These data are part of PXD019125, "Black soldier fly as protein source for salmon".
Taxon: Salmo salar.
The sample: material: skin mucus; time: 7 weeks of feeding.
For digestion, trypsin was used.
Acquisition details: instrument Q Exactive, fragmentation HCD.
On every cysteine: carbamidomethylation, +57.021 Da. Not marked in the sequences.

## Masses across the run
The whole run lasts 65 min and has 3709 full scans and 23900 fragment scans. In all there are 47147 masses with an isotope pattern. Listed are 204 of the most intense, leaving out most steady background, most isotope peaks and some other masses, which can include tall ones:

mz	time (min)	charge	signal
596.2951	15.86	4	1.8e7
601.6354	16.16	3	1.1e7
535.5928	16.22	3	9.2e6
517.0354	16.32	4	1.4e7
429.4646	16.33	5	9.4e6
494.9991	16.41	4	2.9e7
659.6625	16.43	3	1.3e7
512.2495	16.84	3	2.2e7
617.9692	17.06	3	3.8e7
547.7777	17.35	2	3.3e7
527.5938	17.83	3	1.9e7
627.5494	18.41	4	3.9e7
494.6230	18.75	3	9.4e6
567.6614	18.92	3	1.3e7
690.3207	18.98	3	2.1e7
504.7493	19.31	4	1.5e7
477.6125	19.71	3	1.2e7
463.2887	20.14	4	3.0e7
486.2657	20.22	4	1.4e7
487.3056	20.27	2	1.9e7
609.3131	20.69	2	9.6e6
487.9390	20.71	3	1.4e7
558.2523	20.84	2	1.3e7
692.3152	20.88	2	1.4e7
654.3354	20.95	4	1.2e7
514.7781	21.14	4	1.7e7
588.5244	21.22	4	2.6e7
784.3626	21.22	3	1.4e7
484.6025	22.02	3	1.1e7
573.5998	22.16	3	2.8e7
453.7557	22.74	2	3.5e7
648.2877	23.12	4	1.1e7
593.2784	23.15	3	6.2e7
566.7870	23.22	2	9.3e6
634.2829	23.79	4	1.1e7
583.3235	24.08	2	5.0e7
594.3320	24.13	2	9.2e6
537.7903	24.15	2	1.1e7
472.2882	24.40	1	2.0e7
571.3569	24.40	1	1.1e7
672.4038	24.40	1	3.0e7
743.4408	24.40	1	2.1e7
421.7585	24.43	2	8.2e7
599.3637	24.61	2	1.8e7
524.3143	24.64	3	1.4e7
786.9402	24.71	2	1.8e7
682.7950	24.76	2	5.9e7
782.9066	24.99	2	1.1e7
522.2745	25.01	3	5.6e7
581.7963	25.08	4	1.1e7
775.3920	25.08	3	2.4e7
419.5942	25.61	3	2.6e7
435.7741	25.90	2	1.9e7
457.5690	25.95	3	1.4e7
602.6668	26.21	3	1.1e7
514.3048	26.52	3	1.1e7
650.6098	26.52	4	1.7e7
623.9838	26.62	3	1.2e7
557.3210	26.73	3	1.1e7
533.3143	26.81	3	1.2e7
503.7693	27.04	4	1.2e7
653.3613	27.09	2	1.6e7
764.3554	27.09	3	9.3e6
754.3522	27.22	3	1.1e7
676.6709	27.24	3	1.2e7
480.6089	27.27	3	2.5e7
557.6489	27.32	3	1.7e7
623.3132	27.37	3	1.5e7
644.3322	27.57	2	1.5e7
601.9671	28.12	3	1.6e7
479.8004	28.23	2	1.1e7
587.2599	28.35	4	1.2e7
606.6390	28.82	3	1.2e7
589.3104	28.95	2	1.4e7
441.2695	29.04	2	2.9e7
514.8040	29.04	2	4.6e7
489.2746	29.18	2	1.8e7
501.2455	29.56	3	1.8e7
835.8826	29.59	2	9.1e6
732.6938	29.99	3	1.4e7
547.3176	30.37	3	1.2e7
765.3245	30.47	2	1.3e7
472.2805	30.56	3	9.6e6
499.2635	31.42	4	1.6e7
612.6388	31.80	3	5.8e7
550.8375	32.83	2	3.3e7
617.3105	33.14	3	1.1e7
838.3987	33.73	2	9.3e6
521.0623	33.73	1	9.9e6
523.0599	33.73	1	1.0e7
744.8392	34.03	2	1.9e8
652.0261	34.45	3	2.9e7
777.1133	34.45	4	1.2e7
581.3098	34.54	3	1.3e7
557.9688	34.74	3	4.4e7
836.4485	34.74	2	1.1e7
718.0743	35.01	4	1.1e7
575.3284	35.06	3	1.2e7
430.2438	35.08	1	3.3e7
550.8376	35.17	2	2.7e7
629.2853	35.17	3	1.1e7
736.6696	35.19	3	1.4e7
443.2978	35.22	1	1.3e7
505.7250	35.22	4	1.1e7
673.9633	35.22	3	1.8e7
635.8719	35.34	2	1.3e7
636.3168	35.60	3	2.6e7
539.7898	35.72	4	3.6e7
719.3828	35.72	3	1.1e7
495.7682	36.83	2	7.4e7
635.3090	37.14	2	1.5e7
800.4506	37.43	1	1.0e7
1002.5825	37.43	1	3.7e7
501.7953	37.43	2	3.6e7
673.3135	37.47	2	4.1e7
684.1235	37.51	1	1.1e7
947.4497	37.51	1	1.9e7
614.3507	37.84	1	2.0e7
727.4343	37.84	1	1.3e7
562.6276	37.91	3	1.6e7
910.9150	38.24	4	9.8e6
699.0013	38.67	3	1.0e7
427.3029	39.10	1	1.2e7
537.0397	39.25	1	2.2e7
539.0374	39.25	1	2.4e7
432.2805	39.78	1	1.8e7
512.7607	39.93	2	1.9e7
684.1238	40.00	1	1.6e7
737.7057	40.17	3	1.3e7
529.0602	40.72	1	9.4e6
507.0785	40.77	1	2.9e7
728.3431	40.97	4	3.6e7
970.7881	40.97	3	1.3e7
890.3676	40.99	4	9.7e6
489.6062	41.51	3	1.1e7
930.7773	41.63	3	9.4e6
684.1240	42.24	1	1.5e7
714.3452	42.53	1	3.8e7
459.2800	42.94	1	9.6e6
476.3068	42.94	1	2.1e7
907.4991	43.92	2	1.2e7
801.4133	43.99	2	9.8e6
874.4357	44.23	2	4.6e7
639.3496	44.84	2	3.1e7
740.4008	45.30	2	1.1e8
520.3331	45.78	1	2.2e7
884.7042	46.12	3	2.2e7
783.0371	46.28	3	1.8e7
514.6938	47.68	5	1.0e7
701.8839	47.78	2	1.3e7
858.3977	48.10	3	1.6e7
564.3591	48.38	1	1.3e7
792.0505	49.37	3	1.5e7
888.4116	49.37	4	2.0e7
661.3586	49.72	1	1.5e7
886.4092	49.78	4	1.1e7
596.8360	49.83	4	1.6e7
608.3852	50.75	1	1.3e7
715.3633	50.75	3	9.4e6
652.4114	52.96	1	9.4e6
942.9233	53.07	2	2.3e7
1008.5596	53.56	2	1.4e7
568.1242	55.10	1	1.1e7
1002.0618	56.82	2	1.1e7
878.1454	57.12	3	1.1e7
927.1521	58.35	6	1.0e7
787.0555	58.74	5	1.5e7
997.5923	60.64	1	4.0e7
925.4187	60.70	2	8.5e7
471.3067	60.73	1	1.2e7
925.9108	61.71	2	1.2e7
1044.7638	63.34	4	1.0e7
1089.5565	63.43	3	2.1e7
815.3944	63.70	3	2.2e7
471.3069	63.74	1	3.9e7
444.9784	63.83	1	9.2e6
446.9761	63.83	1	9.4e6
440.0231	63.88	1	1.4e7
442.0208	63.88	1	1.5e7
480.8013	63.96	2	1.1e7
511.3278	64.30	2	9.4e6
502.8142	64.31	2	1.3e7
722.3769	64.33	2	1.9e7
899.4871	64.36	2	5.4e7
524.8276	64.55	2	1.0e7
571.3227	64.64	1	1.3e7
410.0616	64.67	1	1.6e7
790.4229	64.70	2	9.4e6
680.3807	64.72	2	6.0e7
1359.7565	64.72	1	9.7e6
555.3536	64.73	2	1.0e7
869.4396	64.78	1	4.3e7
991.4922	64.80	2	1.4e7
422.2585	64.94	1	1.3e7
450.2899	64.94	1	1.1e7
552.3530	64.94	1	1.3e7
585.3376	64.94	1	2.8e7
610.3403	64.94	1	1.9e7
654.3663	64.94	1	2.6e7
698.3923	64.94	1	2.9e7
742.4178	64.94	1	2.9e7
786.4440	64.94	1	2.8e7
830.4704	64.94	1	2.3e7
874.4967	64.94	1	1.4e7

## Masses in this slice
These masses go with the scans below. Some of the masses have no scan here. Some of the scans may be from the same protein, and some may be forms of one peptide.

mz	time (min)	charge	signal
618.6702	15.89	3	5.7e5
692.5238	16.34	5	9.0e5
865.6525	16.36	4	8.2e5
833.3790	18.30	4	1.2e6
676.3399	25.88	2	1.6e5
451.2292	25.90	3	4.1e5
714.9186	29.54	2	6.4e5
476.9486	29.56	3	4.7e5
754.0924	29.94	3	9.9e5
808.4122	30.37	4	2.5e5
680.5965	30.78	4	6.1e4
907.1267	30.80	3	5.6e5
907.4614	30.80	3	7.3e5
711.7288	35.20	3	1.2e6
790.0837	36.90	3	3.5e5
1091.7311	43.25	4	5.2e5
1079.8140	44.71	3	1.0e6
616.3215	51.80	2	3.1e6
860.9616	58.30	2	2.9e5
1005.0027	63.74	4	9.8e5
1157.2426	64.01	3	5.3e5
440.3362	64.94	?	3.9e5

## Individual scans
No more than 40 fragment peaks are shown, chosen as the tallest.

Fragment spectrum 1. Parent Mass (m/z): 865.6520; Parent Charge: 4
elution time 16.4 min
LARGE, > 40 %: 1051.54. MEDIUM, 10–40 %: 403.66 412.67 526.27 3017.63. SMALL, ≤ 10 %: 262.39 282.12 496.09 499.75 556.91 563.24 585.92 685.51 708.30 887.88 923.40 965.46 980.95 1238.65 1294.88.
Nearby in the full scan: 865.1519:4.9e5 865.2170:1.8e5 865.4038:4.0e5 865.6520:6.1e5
Best candidate: SGHGSSSSHVSSSSSGLSSAVSSSSSVPSSSTSTTRK isolated at M+2 (60%)
Fragment assignments: 1051.54 -> y10 | 526.27 -> y10(2+) | 965.46 -> y20(2+) | 282.12 -> b3 | 412.67 -> b9(2+) | 923.40 -> b10 | 708.30 -> b16(2+) | 403.66 -> b9-H2O(2+)

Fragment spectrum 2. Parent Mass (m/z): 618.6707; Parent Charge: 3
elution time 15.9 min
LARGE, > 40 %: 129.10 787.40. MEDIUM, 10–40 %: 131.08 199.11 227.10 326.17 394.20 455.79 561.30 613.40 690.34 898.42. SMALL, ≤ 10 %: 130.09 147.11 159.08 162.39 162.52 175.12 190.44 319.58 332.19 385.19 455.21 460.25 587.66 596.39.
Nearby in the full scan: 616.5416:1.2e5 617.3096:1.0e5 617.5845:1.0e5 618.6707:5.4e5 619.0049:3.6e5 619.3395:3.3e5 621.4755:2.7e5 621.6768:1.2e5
Best candidate: SAVKKVPEVEPETQNAK (99%)
Fragment assignments: 147.11 -> y1 | 332.19 -> y3 | 460.25 -> y4 | 561.30 -> y5 | 690.34 -> y6 | 787.40 -> y7 | 394.20 -> y7(2+) | 159.08 -> b2 | 613.40 -> b6 | 129.10 -> y1-H2O | 130.09 -> y1-NH3 | 385.19 -> y7-H2O(2+) | 131.08 -> a2 | 199.11 -> int PE-CO | 227.10 -> int PE | 326.17 -> int VPE | 455.21 -> int PEVE

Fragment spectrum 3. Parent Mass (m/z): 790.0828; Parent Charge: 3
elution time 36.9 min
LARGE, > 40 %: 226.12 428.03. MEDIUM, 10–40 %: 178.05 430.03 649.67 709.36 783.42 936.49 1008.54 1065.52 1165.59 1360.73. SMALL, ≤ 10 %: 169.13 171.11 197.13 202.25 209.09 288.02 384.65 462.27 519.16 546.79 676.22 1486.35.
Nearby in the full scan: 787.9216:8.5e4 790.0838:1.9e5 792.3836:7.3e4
Best candidate: KTVEPVEPQPVVEVQNVDFSK (90%)
Fragment assignments: 709.36 -> y6 | 936.49 -> y8 | 1065.52 -> y9 | 1360.73 -> y12 | 783.42 -> b7 | 1008.54 -> b9

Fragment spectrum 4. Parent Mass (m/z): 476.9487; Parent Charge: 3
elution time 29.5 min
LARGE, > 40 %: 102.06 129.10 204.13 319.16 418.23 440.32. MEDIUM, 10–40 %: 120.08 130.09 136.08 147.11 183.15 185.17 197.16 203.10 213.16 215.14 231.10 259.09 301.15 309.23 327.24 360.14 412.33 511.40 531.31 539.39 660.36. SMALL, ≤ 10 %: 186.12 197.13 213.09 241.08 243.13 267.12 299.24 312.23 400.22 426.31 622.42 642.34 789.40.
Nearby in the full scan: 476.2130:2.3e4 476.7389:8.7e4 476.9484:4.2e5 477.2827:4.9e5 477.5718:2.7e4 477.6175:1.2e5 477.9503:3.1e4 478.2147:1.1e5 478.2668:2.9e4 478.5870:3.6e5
Best candidate: KVVIVTEELVDGK (50%) / KVVIVTEEIVDGK (50%)
Mass alone cannot separate the I and L versions.
Fragment assignments, assuming the first: 147.11 -> y1 | 204.13 -> y2 | 319.16 -> y3 | 418.23 -> y4 | 531.31 -> y5 | 660.36 -> y6 | 789.40 -> y7 | 327.24 -> b3 | 440.32 -> b4 | 539.39 -> b5 | 129.10 -> y1-H2O | 130.09 -> y1-NH3 | 186.12 -> y2-H2O | 301.15 -> y3-H2O | 400.22 -> y4-H2O | 642.34 -> y6-H2O | 309.23 -> b3-H2O | 622.42 -> b6-H2O | 299.24 -> a3 | 412.33 -> a4 | 511.40 -> a5 | 185.17 -> int VI-CO | 203.10 -> int TE-CO | 213.09 -> int TE-H2O | 213.16 -> int VI | 215.14 -> int EL-CO | 231.10 -> int TE | 241.08 -> int EE-H2O | 243.13 -> int EL | 259.09 -> int EE | 312.23 -> int VVI | 360.14 -> int TEE | 102.06 -> immonium E

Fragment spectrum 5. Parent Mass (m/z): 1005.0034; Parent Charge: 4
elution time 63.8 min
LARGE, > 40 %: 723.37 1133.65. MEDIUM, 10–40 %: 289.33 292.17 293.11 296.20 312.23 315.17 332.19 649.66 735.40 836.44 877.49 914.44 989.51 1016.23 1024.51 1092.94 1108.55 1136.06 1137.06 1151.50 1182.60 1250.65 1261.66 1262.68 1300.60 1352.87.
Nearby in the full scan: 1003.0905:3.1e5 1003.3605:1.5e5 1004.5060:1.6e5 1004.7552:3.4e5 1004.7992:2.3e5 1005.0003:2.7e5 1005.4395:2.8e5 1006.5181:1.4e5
Best candidate: MIIYKDIITGDELFTEVYKITEVCDGMLYEVQGK isolated at M+3 (60%)
Fragment assignments: 332.19 -> y3 | 723.37 -> y6 | 836.44 -> y7 | 1024.51 -> y9 | 877.49 -> b7 | 315.17 -> y3-NH3

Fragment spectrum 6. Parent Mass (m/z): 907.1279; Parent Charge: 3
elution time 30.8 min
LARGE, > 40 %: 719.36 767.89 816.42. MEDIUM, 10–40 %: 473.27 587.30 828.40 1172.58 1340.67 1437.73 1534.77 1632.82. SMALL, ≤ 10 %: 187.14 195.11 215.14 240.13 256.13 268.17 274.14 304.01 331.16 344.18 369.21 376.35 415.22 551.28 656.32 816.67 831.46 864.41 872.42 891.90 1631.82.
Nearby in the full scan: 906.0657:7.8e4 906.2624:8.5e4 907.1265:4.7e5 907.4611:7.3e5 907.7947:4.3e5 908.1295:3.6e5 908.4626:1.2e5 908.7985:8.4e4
Best candidate: TATLEASATLEPPPPAPEDEKTPAASK (90%)
Fragment assignments: 473.27 -> y5 | 831.46 -> y8 | 1172.58 -> y11 | 1340.67 -> y13 | 1437.73 -> y14 | 719.36 -> y14(2+) | 1534.77 -> y15 | 767.89 -> y15(2+) | 1631.82 -> y16 | 816.42 -> y16(2+) | 274.14 -> b3 | 587.30 -> b6 | 872.42 -> y17-NH3(2+) | 256.13 -> b3-H2O | 369.21 -> b4-H2O | 656.32 -> b7-H2O | 828.40 -> b9-H2O | 187.14 -> int TL-CO | 195.11 -> int PP | 215.14 -> int TL | 240.13 -> int PAA | 331.16 -> int ASAT | 344.18 -> int TLE | 415.22 -> int ATLE

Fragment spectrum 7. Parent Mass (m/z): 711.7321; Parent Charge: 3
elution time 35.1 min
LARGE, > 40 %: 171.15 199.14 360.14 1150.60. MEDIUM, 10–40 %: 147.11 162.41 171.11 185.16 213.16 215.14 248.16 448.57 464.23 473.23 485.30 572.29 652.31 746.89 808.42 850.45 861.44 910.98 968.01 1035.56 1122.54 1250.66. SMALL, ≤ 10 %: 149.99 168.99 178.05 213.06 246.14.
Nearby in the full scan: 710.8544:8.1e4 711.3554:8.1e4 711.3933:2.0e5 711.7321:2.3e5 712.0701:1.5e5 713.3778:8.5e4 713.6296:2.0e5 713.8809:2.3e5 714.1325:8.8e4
Best candidate: VVIVTEELVDGKVVSTSETK isolated at M+1 (50%) / VVIVTEEIVDGKVVSTSETK isolated at M+1 (50%)
Mass alone cannot separate the I and L versions.
Fragment assignments, assuming the first: 147.11 -> y1 | 248.16 -> y2 | 464.23 -> y4 | 652.31 -> y6 | 850.45 -> y8 | 1035.56 -> y10 | 1150.60 -> y11 | 861.44 -> y16(2+) | 910.98 -> y17(2+) | 199.14 -> b2 | 171.15 -> a2 | 185.16 -> int VI-CO | 213.16 -> int VI | 360.14 -> int TEE | 473.23 -> int TEEL

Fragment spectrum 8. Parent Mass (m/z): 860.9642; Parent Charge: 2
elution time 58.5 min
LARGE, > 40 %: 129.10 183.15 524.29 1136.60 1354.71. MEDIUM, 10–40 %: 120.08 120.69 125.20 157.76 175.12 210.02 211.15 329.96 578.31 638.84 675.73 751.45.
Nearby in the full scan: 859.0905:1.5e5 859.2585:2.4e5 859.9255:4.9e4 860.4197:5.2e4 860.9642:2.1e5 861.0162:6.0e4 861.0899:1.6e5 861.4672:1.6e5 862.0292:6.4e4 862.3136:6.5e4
Best candidate: VGPLFACLIATQFQR (60%)
Fragment assignments: 175.12 -> y1 | 578.31 -> y4 | 1136.60 -> y9 | 1354.71 -> y11 | 129.10 -> a2 | 183.15 -> int PL-CO | 211.15 -> int PL | 120.08 -> immonium F

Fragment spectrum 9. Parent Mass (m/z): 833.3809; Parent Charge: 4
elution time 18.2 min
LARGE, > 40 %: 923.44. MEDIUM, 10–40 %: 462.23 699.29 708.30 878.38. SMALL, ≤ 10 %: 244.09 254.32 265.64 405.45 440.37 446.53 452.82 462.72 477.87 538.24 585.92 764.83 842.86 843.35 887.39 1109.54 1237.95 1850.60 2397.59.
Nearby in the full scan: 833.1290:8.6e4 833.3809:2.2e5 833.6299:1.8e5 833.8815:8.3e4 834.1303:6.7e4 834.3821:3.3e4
Best candidate: SGHGSSSSHVSSSSSGLSSAVSSSSSVPSSSTSTTR isolated at M+1 (60%)
Fragment assignments: 923.44 -> y9 | 462.23 -> y9(2+) | 1109.54 -> y11 | 708.30 -> b16(2+) | 764.83 -> b17(2+) | 887.39 -> b20(2+) | 699.29 -> b16-H2O(2+) | 842.86 -> b19-H2O(2+) | 878.38 -> b20-H2O(2+) | 843.35 -> b19-H2O(2+) M+1

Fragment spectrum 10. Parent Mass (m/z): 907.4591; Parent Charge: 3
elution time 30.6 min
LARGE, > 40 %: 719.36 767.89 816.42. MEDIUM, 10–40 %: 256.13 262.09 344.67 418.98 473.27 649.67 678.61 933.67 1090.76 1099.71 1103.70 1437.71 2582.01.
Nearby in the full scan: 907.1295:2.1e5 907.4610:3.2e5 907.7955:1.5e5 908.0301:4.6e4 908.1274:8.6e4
Best candidate: TATLEASATLEPPPPAPEDEKTPAASK isolated at M+1 (60%)
Fragment assignments: 473.27 -> y5 | 1437.71 -> y14 | 719.36 -> y14(2+) | 767.89 -> y15(2+) | 816.42 -> y16(2+) | 256.13 -> b3-H2O

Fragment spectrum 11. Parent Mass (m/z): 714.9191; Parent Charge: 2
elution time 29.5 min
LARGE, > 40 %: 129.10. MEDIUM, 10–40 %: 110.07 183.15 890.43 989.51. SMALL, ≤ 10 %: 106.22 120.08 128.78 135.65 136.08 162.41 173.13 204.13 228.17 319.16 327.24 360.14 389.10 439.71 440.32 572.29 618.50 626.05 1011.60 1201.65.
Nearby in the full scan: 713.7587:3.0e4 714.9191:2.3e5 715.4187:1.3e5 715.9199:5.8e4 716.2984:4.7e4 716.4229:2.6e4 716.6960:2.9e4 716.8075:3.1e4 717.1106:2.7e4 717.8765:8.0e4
Best candidate: KVVIVTEELVDGK (50%) / KVVIVTEEIVDGK (50%)
Mass alone cannot separate the I and L versions.
Fragment assignments, assuming the first: 204.13 -> y2 | 319.16 -> y3 | 890.43 -> y8 | 989.51 -> y9 | 1201.65 -> y11 | 228.17 -> b2 | 327.24 -> b3 | 440.32 -> b4 | 1011.60 -> b9 | 129.10 -> y1-H2O | 360.14 -> int TEE

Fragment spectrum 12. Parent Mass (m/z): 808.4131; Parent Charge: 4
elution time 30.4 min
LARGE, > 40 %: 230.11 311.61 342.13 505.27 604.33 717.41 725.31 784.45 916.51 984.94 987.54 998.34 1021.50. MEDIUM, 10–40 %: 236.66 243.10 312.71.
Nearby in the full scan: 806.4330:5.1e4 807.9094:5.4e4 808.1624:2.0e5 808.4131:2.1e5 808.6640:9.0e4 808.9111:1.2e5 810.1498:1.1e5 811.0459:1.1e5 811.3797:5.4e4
Best candidate: QETATPDVAKDQKEAQPTTTTAAQLVDATAK isolated at M+2 (60%)
Fragment assignments: 505.27 -> y5 | 604.33 -> y6 | 717.41 -> y7 | 916.51 -> y9 | 987.54 -> y10 | 342.13 -> b3-NH3 | 725.31 -> b7-H2O | 230.11 -> a2

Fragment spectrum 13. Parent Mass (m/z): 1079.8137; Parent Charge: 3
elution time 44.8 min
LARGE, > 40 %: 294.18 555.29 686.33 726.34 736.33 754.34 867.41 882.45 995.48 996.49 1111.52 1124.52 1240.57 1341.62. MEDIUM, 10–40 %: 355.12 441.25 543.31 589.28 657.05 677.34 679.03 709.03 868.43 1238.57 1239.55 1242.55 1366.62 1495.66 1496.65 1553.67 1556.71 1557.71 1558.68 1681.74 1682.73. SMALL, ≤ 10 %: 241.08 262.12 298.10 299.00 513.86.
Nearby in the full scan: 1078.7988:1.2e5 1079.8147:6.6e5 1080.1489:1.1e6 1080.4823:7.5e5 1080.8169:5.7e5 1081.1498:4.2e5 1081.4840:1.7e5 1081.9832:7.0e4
Best candidate: IAEESSHIQENQEGESQTEDNPVMNFFK (99%)
Fragment assignments: 294.18 -> y2 | 441.25 -> y3 | 555.29 -> y4 | 686.33 -> y5 | 882.45 -> y7 | 996.49 -> y8 | 1111.52 -> y9 | 1240.57 -> y10 | 1341.62 -> y11 | 1556.71 -> y13 | 1242.55 -> y21(2+) | 754.34 -> b7 | 867.41 -> b8 | 995.48 -> b9 | 1124.52 -> b10 | 1238.57 -> b11 | 1366.62 -> b12 | 1495.66 -> b13 | 1681.74 -> b15 | 726.34 -> y12-H2O(2+) | 1553.67 -> y27-H2O(2+) | 736.33 -> b7-H2O | 262.12 -> int NF | 589.28 -> int PVMNF | 1557.71 -> y13 M+1

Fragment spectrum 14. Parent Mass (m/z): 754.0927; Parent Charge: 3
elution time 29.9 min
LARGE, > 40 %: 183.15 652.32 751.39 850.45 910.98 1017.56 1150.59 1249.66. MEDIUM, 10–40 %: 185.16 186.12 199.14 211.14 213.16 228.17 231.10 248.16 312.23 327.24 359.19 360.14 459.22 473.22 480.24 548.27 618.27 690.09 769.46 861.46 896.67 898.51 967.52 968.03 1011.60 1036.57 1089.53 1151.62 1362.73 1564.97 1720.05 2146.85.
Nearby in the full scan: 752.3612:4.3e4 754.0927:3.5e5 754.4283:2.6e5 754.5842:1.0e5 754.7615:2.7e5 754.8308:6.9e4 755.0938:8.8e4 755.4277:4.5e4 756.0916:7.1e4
Best candidate: KVVIVTEELVDGKVVSTSETK (50%) / KVVIVTEEIVDGKVVSTSETK (50%)
Mass alone cannot separate the I and L versions.
Fragment assignments, assuming the first: 248.16 -> y2 | 652.32 -> y6 | 751.39 -> y7 | 850.45 -> y8 | 1150.59 -> y11 | 1249.66 -> y12 | 1362.73 -> y13 | 861.46 -> y16(2+) | 910.98 -> y17(2+) | 967.52 -> y18(2+) | 228.17 -> b2 | 327.24 -> b3 | 898.51 -> b8 | 1011.60 -> b9 | 359.19 -> y3-H2O | 1017.56 -> y10-H2O | 211.14 -> b2-NH3 | 185.16 -> int VI-CO | 186.12 -> int GK | 199.14 -> int VV | 213.16 -> int VI | 231.10 -> int TE | 312.23 -> int VVI | 360.14 -> int TEE | 473.22 -> int TEEL

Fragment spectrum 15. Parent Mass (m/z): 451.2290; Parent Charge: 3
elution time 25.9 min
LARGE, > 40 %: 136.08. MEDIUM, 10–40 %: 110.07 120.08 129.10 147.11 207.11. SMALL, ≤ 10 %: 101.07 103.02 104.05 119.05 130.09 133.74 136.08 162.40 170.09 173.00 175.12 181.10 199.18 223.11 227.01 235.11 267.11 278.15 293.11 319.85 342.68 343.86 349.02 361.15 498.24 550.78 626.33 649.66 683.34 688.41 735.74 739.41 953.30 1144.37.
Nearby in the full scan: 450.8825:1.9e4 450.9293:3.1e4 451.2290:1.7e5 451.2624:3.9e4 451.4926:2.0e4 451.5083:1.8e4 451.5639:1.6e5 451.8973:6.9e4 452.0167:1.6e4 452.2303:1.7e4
Best candidate: AYQSYIKGYMK (99%)
Fragment assignments: 147.11 -> y1 | 278.15 -> y2 | 498.24 -> y4 | 626.33 -> y5 | 739.41 -> y6 | 235.11 -> b2 | 129.10 -> y1-H2O | 130.09 -> y1-NH3 | 207.11 -> a2 | 101.07 -> immonium Q | 104.05 -> immonium M | 136.08 -> immonium Y

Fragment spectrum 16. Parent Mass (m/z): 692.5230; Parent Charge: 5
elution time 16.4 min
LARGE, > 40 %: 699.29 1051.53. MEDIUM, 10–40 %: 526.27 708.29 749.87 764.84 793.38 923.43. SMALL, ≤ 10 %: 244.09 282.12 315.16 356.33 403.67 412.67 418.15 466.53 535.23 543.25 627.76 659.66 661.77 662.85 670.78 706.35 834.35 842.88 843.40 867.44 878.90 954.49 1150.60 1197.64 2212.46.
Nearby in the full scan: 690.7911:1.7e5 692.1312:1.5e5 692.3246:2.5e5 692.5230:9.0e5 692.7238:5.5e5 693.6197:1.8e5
Best candidate: SGHGSSSSHVSSSSSGLSSAVSSSSSVPSSSTSTTRK isolated at M+1 (90%)
Fragment assignments: 954.49 -> y9 | 1051.53 -> y10 | 526.27 -> y10(2+) | 1150.60 -> y11 | 662.85 -> y13(2+) | 706.35 -> y14(2+) | 749.87 -> y15(2+) | 793.38 -> y16(2+) | 282.12 -> b3 | 412.67 -> b9(2+) | 708.29 -> b16(2+) | 764.84 -> b17(2+) | 403.67 -> b9-H2O(2+) | 670.78 -> b15-H2O(2+) | 699.29 -> b16-H2O(2+)

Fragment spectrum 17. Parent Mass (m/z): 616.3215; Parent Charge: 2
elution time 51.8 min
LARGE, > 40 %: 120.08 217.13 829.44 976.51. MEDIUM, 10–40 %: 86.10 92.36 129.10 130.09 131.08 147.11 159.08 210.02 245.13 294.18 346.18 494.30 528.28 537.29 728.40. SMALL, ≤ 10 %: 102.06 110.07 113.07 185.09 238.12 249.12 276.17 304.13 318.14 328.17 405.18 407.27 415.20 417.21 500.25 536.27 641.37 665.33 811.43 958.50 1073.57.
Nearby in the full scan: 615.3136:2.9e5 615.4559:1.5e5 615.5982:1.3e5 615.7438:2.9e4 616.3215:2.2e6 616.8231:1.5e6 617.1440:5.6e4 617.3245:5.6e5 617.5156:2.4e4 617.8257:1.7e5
Best candidate: ASPFTSFSLFK (99%)
Fragment assignments: 147.11 -> y1 | 294.18 -> y2 | 407.27 -> y3 | 494.30 -> y4 | 641.37 -> y5 | 728.40 -> y6 | 829.44 -> y7 | 976.51 -> y8 | 1073.57 -> y9 | 537.29 -> y9(2+) | 159.08 -> b2 | 129.10 -> y1-H2O | 130.09 -> y1-NH3 | 276.17 -> y2-H2O | 811.43 -> y7-H2O | 958.50 -> y8-H2O | 528.28 -> y9-H2O(2+) | 238.12 -> b3-H2O | 131.08 -> a2 | 185.09 -> int SP | 217.13 -> int PF-CO | 245.13 -> int PF | 249.12 -> int FT | 328.17 -> int PFT-H2O | 346.18 -> int PFT | 86.10 -> immonium L/I | 120.08 -> immonium F

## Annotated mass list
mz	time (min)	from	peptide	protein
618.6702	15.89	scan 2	SAVKKVPEVEPETQNAK	Fibrous sheath CABYR-binding protein-like isoform X5 (A0A1S3MHV3)
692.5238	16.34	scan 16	SGHGSSSSHVSSSSSGLSSAVSSSSSVPSSSTSTTRK isolated at M+1	Keratin, type I cytoskeletal 13 (A0A1S3L7Q7) (or a close relative)
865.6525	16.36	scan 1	SGHGSSSSHVSSSSSGLSSAVSSSSSVPSSSTSTTRK isolated at M+2 (uncertain)	Keratin, type I cytoskeletal 13 (A0A1S3L7Q7) (or a close relative), if the peptide is right
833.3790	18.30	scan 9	SGHGSSSSHVSSSSSGLSSAVSSSSSVPSSSTSTTR isolated at M+1 (uncertain)	Keratin, type I cytoskeletal 13 (A0A1S3L7Q7) (or a close relative), if the peptide is right
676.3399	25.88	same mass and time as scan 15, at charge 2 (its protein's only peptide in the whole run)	AYQSYIKGYMK	TCTP (rests on one peptide)
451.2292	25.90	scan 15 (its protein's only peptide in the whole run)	AYQSYIKGYMK	TCTP (rests on one peptide)
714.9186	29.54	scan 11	KVVIVTEELVDGK (I or L uncertain)	Keratin, type I cytoskeletal 13 (A0A1S3L7Q7) (or a close relative)
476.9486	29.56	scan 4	KVVIVTEELVDGK (I or L uncertain)	Keratin, type I cytoskeletal 13 (A0A1S3L7Q7) (or a close relative)
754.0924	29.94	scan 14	KVVIVTEELVDGKVVSTSETK (I or L uncertain)	Keratin, type I cytoskeletal 13 (A0A1S3L7Q7) (or a close relative)
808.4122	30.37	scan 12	QETATPDVAKDQKEAQPTTTTAAQLVDATAK isolated at M+2 (uncertain)	Fibrous sheath CABYR-binding protein-like isoform X5 (A0A1S3MHV3), if the peptide is right
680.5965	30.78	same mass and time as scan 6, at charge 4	TATLEASATLEPPPPAPEDEKTPAASK	Fibrous sheath CABYR-binding protein-like isoform X5 (A0A1S3MHV3)
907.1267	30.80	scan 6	TATLEASATLEPPPPAPEDEKTPAASK	Fibrous sheath CABYR-binding protein-like isoform X5 (A0A1S3MHV3)
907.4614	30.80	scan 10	TATLEASATLEPPPPAPEDEKTPAASK isolated at M+1 (uncertain)	Fibrous sheath CABYR-binding protein-like isoform X5 (A0A1S3MHV3), if the peptide is right
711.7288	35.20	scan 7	VVIVTEELVDGKVVSTSETK isolated at M+1 (I or L uncertain)	Keratin, type I cytoskeletal 13 (A0A1S3L7Q7) (or a close relative)
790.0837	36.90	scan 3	KTVEPVEPQPVVEVQNVDFSK	Fibrous sheath CABYR-binding protein-like isoform X5 (A0A1S3MHV3)
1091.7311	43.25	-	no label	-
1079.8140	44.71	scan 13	IAEESSHIQENQEGESQTEDNPVMNFFK	Fibrous sheath CABYR-binding protein-like isoform X5 (A0A1S3MHV3)
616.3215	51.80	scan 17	ASPFTSFSLFK	Fibrous sheath CABYR-binding protein-like isoform X5 (A0A1S3MHV3)
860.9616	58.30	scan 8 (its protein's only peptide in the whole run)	VGPLFACLIATQFQR (uncertain)	mpx, if the peptide is right (rests on one peptide)
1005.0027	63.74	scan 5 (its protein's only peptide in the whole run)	MIIYKDIITGDELFTEVYKITEVCDGMLYEVQGK isolated at M+3 (uncertain)	TCTP, if the peptide is right (rests on one peptide)
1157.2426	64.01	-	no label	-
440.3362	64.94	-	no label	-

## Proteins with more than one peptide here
- Scans 2, 3, 6, 13 and 17: 5 peptides of Fibrous sheath CABYR-binding protein-like isoform X5 (LOC106572634, A0A1S3MHV3). These scans cover residues 77-93, 207-234 and 361-419 of its 507 residues. Scans 10 and 12 may belong here too.
- Scans 4, 7, 11, 14 and 16: 4 peptides of Keratin, type I cytoskeletal 13 (LOC106564961, A0A1S3L7Q7). These scans cover residues 436-492 of its 495 residues. Scans 1 and 9 may belong here too.